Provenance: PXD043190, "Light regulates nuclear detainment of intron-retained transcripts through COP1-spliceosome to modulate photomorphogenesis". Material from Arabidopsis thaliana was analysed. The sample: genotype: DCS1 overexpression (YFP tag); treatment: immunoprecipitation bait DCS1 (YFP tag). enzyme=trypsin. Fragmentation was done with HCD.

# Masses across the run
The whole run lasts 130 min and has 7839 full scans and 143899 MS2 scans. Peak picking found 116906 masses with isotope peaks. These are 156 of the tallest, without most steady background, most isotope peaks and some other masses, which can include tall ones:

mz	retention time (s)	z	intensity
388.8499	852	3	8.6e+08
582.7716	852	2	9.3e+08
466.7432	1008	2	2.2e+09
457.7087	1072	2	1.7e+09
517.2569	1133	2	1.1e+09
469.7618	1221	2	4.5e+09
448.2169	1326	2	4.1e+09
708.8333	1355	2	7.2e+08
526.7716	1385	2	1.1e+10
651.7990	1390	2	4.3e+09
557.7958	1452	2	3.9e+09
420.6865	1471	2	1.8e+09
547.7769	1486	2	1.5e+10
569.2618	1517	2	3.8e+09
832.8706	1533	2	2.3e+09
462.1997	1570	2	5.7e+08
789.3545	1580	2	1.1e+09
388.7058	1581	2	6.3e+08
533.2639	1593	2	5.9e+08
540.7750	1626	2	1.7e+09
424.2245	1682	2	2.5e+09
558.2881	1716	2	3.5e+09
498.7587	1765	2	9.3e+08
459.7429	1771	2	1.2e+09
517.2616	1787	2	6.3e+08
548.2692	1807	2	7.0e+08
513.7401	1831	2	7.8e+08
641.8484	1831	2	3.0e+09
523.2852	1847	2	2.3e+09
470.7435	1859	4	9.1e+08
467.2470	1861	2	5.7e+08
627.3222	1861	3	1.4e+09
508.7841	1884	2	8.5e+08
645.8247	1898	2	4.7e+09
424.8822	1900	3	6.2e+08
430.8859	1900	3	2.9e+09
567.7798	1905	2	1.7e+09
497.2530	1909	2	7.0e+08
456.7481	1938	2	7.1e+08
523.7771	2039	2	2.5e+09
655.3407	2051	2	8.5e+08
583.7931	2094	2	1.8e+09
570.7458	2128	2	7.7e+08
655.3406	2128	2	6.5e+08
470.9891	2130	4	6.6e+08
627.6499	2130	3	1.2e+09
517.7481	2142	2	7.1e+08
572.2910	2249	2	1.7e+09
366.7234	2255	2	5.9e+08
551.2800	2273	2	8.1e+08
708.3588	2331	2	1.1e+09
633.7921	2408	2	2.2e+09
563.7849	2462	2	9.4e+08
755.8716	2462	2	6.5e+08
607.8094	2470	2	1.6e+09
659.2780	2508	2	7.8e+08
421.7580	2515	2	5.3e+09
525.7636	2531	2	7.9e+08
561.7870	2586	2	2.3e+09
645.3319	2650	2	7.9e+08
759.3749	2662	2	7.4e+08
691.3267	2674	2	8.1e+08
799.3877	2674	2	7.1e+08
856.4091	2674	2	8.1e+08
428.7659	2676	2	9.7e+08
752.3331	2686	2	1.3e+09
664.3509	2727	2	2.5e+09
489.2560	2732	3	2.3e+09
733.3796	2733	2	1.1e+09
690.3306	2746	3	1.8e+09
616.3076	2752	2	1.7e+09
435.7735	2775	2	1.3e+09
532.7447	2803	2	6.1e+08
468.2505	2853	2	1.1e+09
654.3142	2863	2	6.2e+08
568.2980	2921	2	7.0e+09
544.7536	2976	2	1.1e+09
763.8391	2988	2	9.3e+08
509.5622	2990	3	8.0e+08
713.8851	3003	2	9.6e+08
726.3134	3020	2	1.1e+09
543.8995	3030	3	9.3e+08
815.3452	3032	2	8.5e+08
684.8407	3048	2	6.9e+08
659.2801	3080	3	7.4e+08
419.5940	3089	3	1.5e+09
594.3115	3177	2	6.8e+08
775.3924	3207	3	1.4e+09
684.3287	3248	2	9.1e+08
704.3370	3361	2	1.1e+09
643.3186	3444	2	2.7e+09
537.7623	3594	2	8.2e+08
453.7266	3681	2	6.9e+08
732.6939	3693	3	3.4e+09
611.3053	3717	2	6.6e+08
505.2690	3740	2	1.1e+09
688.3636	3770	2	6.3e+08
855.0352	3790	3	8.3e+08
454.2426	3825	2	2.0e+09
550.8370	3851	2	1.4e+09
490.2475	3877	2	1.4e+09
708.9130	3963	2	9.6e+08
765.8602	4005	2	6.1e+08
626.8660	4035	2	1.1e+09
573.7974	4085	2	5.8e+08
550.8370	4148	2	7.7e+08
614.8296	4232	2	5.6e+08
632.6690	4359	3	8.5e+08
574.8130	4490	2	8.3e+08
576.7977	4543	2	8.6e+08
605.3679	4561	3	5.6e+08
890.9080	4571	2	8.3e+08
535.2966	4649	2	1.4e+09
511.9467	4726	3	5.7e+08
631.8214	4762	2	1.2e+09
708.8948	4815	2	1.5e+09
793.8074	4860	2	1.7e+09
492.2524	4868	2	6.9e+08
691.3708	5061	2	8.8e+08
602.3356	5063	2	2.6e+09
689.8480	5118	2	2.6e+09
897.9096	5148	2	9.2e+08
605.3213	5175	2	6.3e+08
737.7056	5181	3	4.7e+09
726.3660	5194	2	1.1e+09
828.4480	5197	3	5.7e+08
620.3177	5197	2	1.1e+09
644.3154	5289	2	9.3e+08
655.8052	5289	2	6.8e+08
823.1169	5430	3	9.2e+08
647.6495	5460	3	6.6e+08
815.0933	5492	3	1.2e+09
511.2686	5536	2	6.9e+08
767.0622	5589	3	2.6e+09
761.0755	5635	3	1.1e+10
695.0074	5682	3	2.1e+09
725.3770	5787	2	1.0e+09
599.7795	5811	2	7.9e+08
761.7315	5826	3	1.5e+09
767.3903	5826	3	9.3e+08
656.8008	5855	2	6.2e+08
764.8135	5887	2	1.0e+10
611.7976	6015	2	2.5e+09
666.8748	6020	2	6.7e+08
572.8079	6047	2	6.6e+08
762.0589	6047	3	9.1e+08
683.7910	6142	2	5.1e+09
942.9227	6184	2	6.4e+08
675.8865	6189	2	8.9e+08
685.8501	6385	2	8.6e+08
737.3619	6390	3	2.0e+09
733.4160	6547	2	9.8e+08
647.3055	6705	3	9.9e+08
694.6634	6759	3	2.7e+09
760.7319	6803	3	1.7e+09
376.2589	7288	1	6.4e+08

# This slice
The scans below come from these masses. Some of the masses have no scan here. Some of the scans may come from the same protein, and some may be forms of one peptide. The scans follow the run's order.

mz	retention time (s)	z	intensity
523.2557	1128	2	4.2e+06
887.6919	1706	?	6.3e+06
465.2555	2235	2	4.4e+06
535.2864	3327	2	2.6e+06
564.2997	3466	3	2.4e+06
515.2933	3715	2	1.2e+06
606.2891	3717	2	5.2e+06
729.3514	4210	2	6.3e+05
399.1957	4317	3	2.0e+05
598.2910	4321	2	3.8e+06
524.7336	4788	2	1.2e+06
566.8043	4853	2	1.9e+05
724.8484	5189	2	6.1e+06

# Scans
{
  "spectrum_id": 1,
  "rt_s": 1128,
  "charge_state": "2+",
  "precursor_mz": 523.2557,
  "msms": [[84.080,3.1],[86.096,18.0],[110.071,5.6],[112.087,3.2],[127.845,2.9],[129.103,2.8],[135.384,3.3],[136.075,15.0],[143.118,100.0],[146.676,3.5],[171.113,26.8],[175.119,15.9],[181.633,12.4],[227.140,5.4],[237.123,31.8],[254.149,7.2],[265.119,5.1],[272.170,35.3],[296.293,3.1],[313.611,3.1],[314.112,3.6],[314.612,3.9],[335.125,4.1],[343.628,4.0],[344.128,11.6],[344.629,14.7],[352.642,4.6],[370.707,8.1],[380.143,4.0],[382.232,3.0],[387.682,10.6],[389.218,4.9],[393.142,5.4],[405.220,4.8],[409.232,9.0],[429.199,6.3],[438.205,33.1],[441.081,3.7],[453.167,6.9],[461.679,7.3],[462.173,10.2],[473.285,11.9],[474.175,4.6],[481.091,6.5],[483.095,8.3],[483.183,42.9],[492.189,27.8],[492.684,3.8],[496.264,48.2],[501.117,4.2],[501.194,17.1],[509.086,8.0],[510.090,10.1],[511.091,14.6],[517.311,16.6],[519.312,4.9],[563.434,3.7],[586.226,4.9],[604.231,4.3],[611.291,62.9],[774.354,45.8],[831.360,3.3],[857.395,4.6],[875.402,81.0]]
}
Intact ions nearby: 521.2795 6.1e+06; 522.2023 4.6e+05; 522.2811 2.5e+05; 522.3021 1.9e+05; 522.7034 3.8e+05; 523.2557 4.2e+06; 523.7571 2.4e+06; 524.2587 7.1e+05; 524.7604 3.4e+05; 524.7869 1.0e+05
Annotation: Imm-L/I (86.096); Imm-H (110.071); Imm-R-NH3 (112.087); Imm-Y (136.075); a2 (143.118); b2 (171.113); y1 (175.119); int. TY-CO (237.123); b3-H2O (254.149); int. TY (265.119); y2 (272.170); int. TYD (380.143); y3 (409.232); y7-H2O^2 (429.199); y7^2 (438.205); y4 (496.264); y5 (611.291); y7-H2O (857.395); y7 (875.402)
Best match: GITYDSHPR (0.99)
From: NAD(P)H-quinone oxidoreductase subunit J, chloroplastic (ndhJ, P56754)

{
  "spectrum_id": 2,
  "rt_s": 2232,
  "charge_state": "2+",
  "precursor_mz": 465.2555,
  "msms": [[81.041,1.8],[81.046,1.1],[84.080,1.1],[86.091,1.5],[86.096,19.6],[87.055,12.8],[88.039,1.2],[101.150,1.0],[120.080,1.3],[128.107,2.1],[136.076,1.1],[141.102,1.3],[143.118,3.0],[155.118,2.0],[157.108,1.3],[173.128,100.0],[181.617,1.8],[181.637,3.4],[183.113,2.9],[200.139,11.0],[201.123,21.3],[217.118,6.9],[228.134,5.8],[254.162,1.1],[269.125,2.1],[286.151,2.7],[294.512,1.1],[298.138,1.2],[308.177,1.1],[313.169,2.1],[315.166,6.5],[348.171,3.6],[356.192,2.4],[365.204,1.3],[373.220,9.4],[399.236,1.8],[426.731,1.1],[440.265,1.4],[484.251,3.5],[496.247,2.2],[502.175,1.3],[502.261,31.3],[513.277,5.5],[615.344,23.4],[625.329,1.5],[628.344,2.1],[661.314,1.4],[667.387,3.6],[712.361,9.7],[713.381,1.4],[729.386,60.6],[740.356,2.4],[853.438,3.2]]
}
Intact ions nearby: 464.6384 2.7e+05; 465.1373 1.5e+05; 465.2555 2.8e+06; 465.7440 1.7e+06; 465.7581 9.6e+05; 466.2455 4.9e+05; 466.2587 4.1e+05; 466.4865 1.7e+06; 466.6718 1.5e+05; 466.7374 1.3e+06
Annotation: Imm-L/I (86.096); Imm-N (87.055); a2 (173.128); b2-H2O (183.113); int. LN-CO (200.139); b2 (201.123); y2 (217.118); int. LN (228.134); int. RP (254.162); int. ER (286.151); b3-NH3 (298.138); y5^2 (308.177); b3 (315.166); y3-NH3 (356.192); y3 (373.220); int. IER (399.236); y4-H2O (484.251); y4 (502.261); int. NIER (513.277); y5 (615.344); y6-NH3 (712.361); y6 (729.386)
Best match: SLNIERPT (0.99)
From: Tubulin alpha-6 chain (TUBA6, P29511)

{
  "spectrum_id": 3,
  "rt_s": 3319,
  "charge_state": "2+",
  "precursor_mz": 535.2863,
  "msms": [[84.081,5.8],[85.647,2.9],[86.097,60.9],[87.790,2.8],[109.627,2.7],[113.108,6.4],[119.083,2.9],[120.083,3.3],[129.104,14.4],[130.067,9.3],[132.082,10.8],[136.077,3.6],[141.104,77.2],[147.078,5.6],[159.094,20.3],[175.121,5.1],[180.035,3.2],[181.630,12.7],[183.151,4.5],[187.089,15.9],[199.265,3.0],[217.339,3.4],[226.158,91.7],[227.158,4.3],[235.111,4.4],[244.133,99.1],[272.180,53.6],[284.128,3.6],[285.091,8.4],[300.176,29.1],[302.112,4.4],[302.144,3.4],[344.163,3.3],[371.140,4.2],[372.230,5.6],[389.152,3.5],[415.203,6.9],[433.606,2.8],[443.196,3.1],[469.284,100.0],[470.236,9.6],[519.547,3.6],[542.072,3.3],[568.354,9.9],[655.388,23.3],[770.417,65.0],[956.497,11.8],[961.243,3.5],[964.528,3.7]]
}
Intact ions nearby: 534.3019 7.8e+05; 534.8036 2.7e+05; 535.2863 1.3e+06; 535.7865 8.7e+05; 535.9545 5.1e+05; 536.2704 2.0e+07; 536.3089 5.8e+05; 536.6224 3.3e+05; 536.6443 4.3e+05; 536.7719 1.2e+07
Annotation: Imm-K-NH3 (84.081); Imm-L/I (86.097); y1 (147.078); Imm-W (159.094); int. PK (226.158); y2 (244.133); a2 (272.180); b2 (300.176); int. WDS-H2O (371.140); y3 (372.230); int. WDS (389.152); b3 (415.203); y4 (469.284); y8-NH3^2 (470.236); y5 (568.354); y6 (655.388); y7 (770.417); y8 (956.497)
Best match: IWDSVPKPQ (0.99)
From: Protein ROOT HAIR DEFECTIVE 3 (RHD3, P93042)

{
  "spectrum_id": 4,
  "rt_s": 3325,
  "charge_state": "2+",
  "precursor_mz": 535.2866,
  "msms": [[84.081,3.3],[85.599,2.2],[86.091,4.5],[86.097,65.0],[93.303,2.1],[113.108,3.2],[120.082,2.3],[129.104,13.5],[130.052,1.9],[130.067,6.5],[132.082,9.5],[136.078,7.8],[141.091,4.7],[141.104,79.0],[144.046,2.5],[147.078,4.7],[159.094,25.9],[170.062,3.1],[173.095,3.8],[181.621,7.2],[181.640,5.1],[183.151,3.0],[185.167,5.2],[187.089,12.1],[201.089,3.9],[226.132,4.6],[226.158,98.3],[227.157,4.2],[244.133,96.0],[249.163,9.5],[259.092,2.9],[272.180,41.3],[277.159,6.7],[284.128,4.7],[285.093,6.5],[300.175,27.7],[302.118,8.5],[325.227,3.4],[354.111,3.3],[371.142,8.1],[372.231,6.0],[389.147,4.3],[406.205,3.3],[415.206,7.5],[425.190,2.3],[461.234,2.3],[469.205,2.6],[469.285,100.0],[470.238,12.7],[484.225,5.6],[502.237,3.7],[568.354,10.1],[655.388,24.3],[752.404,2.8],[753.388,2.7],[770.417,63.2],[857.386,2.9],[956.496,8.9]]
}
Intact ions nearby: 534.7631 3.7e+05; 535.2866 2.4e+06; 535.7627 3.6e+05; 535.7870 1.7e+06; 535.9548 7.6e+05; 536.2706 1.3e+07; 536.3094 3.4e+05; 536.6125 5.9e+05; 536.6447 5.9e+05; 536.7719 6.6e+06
Same precursor as scan 3 and at about the same time. The peaks in common include scan 3's y1, y2, y3, y4, y5, y6, y7 and y8.
Annotation: Imm-K-NH3 (84.081); Imm-L/I (86.097); y1-NH3 (130.052); y1 (147.078); Imm-W (159.094); int. PK (226.158); y2 (244.133); a2 (272.180); b2 (300.175); int. WD (302.118); int. VPK (325.227); y3 (372.231); b3 (415.206); y4 (469.285); y8-NH3^2 (470.238); b4-H2O (484.225); b4 (502.237); y5 (568.354); y6 (655.388); y7-H2O (752.404); y7-NH3 (753.388); y7 (770.417); y8 (956.496)
Best match: IWDSVPKPQ (0.99)
From: Protein ROOT HAIR DEFECTIVE 3 (RHD3, P93042)

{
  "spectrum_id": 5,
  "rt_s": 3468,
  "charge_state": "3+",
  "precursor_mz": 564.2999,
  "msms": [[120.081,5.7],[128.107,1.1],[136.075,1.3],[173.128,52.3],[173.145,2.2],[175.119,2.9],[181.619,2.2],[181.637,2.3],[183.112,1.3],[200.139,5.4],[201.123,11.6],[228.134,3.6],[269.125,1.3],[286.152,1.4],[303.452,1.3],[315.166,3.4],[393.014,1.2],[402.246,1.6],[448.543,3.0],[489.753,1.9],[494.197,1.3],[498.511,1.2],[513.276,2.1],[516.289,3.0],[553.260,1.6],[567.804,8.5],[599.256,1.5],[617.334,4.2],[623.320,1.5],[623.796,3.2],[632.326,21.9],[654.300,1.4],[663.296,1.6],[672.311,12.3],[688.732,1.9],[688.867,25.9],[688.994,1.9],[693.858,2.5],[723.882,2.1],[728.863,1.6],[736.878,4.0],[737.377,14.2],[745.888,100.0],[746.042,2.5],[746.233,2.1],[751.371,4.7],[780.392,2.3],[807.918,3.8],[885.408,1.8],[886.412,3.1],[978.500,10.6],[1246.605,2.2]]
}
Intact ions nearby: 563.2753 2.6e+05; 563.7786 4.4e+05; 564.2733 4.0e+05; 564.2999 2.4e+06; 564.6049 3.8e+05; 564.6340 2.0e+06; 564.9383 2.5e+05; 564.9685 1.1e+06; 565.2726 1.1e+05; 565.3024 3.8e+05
Against scan 2, the neutral mass is about 761.38 Da heavier. Recurring here: that scan's b2 and b3. Shifted by that mass, divided by the ion's charge: that scan's y2 to 978.500 (y8 here), y5^2 to 688.867 (y11^2 here).
Annotation: Imm-Y (136.075); a2 (173.128); y1 (175.119); b2-H2O (183.112); int. LN-CO (200.139); b2 (201.123); int. LN (228.134); int. ER (286.152); b3 (315.166); y3 (402.246); y8^2 (489.753); int. NIER (513.276); y4 (516.289); y9^2 (567.804); y5 (617.334); y10-H2O^2 (623.320); y10^2 (632.326); y11^2 (688.867); y12-H2O^2 (736.878); y12-NH3^2 (737.377); y12^2 (745.888); y6 (780.392); y8 (978.500); y10-NH3 (1246.605)
Best match: SLNIERPTYTNLNR (0.99)
From: Tubulin alpha-6 chain (TUBA6, P29511)

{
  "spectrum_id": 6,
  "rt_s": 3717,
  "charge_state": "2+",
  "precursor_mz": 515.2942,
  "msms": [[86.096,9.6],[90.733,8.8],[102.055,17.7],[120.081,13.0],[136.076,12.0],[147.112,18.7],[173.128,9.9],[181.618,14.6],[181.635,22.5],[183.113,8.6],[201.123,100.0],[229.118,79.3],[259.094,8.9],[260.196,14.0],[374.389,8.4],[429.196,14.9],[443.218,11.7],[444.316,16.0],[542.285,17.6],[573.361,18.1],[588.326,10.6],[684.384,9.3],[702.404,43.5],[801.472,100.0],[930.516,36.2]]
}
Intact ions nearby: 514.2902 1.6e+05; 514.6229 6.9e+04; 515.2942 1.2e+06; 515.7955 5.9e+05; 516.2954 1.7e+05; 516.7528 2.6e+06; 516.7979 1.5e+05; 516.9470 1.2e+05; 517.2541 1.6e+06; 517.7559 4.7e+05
Annotation: Imm-L/I (86.096); Imm-E (102.055); y1 (147.112); a2 (201.123); b2 (229.118); int. EE (259.094); y2 (260.196); int. VEEA (429.196); y4 (444.316); y5 (573.361); y6 (702.404); y7 (801.472); y8 (930.516)
Best match: VEVEEALLK (0.99)
From: hypothetical protein (AT9943_LOCUS391, A0A7G2DRC6)

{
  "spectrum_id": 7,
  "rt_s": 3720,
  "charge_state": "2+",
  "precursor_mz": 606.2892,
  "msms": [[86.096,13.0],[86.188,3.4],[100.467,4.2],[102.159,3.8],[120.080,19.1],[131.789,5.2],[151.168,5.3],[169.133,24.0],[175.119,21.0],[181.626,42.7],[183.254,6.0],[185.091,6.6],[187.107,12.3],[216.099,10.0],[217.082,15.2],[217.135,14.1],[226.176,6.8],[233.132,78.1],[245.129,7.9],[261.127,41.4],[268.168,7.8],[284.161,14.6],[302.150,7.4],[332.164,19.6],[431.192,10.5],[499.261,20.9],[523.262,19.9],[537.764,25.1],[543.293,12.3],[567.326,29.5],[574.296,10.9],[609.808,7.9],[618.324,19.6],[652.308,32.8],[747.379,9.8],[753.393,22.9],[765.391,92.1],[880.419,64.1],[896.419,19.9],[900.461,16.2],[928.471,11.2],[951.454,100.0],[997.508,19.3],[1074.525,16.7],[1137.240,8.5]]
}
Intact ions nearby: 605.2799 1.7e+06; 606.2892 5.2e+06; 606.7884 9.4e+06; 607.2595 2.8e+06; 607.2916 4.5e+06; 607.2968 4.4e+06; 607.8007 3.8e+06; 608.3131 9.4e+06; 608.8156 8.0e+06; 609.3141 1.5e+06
Annotation: Imm-L/I (86.096); y1 (175.119); a2 (233.132); b2 (261.127); b3-CH4SO (268.168); b3 (332.164); y4 (523.262); y5 (652.308); y6-H2O (747.379); y6 (765.391); y7 (880.419); y8 (951.454)
Best match: M(+15.99)LADLENYAR (0.99)
From: Protein ROOT HAIR DEFECTIVE 3 (RHD3, P93042)

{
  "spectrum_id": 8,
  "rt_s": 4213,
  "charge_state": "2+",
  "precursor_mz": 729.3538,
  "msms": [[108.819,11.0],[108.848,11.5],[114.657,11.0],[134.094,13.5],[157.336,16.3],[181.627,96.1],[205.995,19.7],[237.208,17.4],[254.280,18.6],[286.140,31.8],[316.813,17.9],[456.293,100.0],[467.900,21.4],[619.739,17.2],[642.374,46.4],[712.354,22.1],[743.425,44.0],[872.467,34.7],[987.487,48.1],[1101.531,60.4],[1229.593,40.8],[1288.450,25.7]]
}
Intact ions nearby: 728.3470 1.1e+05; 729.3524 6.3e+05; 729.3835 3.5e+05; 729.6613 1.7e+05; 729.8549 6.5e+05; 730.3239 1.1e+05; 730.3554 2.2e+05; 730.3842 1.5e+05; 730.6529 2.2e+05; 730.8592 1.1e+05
Annotation: b3 (286.140); y4 (456.293); y5 (642.374); y6 (743.425); y7 (872.467); y8 (987.487); y9 (1101.531); y11 (1229.593)
Best match: LDGANDETWPAIR (0.99)
From: Protein ROOT HAIR DEFECTIVE 3 (RHD3, P93042)

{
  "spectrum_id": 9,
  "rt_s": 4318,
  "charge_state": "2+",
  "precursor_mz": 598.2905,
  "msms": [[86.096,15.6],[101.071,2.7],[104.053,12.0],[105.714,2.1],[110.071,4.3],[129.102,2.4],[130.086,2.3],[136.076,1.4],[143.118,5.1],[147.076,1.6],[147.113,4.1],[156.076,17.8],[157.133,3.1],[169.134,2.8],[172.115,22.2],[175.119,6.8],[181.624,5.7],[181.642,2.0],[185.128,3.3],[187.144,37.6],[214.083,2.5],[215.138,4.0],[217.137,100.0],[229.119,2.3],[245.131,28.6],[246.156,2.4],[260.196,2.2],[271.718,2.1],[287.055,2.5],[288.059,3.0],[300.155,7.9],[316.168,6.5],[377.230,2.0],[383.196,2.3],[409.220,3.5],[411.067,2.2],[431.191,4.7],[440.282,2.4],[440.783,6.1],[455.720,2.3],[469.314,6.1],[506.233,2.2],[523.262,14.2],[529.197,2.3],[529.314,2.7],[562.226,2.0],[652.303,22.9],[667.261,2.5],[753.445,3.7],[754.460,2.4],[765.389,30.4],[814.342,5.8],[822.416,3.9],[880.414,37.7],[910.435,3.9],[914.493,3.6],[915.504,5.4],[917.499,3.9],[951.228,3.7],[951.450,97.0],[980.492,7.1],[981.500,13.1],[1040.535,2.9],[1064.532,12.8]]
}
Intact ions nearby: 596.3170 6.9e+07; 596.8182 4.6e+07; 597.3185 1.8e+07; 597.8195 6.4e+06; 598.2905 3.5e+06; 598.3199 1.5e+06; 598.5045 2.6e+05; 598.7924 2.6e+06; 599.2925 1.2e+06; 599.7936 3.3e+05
Against scan 7, this peptide measures about 16.00 Da lighter. Recurring here: scan 7's y1, y4, y5, y6, y7 and y8. Moved by the same mass: that scan's b2 to 245.131, b3 to 316.168.
Annotation: Imm-L/I (86.096); Imm-M (104.053); Imm-Y (136.076); int. LA-CO (157.133); y1 (175.119); int. LA (185.128); a2 (217.137); int. DL (229.119); b2 (245.131); y2 (246.156); int. LAD (300.155); b3 (316.168); y6^2 (383.196); y3 (409.220); b4 (431.191); y4-NH3 (506.233); y4 (523.262); y5 (652.303); y6 (765.389); y7 (880.414); y8 (951.450); y9 (1064.532)
Best match: MLADLENYAR (0.99)
From: Protein ROOT HAIR DEFECTIVE 3 (RHD3, P93042)

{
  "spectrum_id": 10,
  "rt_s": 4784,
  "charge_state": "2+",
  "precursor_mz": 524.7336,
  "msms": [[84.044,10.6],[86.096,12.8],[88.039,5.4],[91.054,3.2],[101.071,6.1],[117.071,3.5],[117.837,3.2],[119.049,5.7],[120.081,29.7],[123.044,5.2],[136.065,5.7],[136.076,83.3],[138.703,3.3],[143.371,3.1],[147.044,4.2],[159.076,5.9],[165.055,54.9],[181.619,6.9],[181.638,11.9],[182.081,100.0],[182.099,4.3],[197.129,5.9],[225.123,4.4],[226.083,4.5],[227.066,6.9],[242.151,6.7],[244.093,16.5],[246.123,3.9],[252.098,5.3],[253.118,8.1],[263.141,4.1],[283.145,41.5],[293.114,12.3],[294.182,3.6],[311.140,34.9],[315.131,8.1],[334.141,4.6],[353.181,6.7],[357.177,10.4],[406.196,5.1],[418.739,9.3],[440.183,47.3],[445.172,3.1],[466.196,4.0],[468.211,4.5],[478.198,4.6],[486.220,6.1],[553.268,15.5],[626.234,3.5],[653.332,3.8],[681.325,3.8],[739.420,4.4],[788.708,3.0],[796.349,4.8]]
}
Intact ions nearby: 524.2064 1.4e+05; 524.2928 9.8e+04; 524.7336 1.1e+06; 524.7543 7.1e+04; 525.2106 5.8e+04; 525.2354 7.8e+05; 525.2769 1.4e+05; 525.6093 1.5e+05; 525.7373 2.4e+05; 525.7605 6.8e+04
Annotation: Imm-E-H2O (84.044); Imm-L/I (86.096); Imm-D (88.039); Imm-Q (101.071); Imm-F (120.081); Imm-Y (136.076); y1 (182.081); int. IQ (242.151); int. QD (244.093); y2 (253.118); a2 (283.145); int. YE (293.114); b2 (311.140); int. QDA (315.131); int. IQD (357.177); int. YEI (406.196); b3 (440.183); y4-H2O (478.198); int. EIQD (486.220); b4 (553.268); a5 (653.332); b5 (681.325); b6 (796.349)
Best match: FYEIQDAY (0.99)
From: NAD(P)H-quinone oxidoreductase subunit J, chloroplastic (ndhJ, P56754)

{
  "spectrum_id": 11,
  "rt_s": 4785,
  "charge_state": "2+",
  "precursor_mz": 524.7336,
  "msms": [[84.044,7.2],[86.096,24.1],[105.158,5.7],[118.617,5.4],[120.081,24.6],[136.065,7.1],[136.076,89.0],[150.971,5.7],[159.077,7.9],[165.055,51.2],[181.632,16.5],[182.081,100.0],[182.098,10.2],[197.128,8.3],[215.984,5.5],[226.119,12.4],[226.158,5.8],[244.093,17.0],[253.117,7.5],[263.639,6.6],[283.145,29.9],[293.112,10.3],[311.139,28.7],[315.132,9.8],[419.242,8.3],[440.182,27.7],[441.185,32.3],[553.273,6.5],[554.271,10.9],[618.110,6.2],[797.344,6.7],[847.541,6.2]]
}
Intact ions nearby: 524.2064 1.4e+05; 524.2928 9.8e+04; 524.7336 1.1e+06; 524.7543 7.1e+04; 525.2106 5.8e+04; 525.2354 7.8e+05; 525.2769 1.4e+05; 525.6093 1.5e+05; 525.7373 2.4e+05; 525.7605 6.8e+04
Same precursor as scan 10 and at about the same time. The peaks in common include that scan's b2, b3, b4, y1 and y2.
Annotation: Imm-E-H2O (84.044); Imm-L/I (86.096); Imm-F (120.081); Imm-Y (136.076); y1 (182.081); int. QD (244.093); y2 (253.117); a2 (283.145); int. YE (293.112); b2 (311.139); int. QDA (315.132); b3 (440.182); b4 (553.273)
Best match: FYEIQDAY (0.98)
From: NAD(P)H-quinone oxidoreductase subunit J, chloroplastic (ndhJ, P56754)

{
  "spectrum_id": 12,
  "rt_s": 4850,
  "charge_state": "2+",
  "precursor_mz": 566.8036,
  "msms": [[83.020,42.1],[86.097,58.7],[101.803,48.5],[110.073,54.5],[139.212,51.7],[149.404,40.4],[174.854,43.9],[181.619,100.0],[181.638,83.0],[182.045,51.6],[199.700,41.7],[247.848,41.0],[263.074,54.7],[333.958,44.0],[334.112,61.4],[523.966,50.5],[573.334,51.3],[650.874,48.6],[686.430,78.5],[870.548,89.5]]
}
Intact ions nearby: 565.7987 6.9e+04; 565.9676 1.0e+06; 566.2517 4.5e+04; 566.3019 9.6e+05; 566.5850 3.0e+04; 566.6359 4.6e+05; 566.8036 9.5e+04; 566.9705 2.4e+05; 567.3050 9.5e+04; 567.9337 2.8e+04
Annotation: Imm-L/I (86.097); b2 (263.074); b3 (334.112); y6 (686.430); y8 (870.548)
Best match: DM(+15.99)ALILDVAR (0.80)
From: Glutathione gamma-glutamylcysteinyltransferase 1 (PCS1, Q9S7Z3) (or a close relative), if the peptide is right

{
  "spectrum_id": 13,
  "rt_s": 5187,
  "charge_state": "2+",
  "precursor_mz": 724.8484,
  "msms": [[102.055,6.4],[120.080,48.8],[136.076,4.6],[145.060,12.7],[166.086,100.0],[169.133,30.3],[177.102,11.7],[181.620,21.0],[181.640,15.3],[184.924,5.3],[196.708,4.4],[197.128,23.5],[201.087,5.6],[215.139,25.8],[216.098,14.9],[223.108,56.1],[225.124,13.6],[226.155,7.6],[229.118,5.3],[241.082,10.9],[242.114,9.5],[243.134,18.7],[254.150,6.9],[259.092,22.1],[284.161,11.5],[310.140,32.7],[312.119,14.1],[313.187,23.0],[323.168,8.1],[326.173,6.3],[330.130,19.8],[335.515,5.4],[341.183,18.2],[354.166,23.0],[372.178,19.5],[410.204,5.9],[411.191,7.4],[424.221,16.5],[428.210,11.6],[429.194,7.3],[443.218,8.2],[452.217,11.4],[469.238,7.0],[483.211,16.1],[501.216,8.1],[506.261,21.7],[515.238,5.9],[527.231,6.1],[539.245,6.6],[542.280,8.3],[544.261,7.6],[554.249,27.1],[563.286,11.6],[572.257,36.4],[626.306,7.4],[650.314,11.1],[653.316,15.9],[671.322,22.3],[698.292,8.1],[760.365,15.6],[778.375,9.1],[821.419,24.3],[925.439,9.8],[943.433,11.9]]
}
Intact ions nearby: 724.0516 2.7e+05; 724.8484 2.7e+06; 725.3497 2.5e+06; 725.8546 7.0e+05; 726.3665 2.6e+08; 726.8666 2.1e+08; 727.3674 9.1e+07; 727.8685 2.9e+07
Annotation: a1 (102.055); Imm-F (120.080); int. SG (145.060); y1 (166.086); int. PV-CO (169.133); int. PV (197.128); int. EA (201.087); a2 (215.139); int. QS (216.098); y2 (223.108); b2-H2O (225.124); int. EE-H2O (241.082); int. SGP (242.114); b2 (243.134); int. GPV (254.150); int. EE (259.092); int. PVS (284.161); y3 (310.140); int. EEA-H2O (312.119); int. EEA (330.130); int. SGPV (341.183); b3-H2O (354.166); b3 (372.178); b4-H2O (483.211); b4 (501.216); y5 (506.261); a5 (544.261); b5-H2O (554.249); y6 (563.286); b5 (572.257); y7 (650.314); b6-H2O (653.316); b6 (671.322); y8-H2O (760.365); y8 (778.375); b9 (943.433)
Best match: ELEEAVQSGPVSGF (0.99)
From: Protein ROOT HAIR DEFECTIVE 3 (RHD3, P93042)

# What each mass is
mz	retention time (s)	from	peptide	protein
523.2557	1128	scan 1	GITYDSHPR	ndhJ
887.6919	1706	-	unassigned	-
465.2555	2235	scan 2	SLNIERPT	TUBA6
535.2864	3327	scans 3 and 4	IWDSVPKPQ	RHD3
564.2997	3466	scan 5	SLNIERPTYTNLNR	TUBA6
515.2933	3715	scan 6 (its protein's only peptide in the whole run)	VEVEEALLK	hypothetical protein (A0A7G2DRC6) (rests on one peptide)
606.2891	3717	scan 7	M(+15.99)LADLENYAR	RHD3
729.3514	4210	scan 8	LDGANDETWPAIR	RHD3
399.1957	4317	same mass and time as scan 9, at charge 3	MLADLENYAR	RHD3
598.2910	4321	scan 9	MLADLENYAR	RHD3
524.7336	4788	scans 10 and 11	FYEIQDAY	ndhJ
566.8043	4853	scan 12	DM(+15.99)ALILDVAR (uncertain)	PCS1 (or a close relative), if the peptide is right
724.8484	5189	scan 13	ELEEAVQSGPVSGF	RHD3

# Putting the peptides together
- Scans 1, 10 and 11: 2 peptides of NAD(P)H-quinone oxidoreductase subunit J, chloroplastic (ndhJ, P56754). These scans cover residues 119-127 and 151-158 of its 158 residues.
- Scans 2 and 5: 2 peptides of Tubulin alpha-6 chain (TUBA6, P29511). These scans cover residues 216-229 of its 450 residues.
- Scans 3, 4, 7, 8, 9 and 13: 4 peptides of Protein ROOT HAIR DEFECTIVE 3 (RHD3, P93042). These scans cover residues 189-197, 308-321, 473-485 and 516-525 of its 802 residues.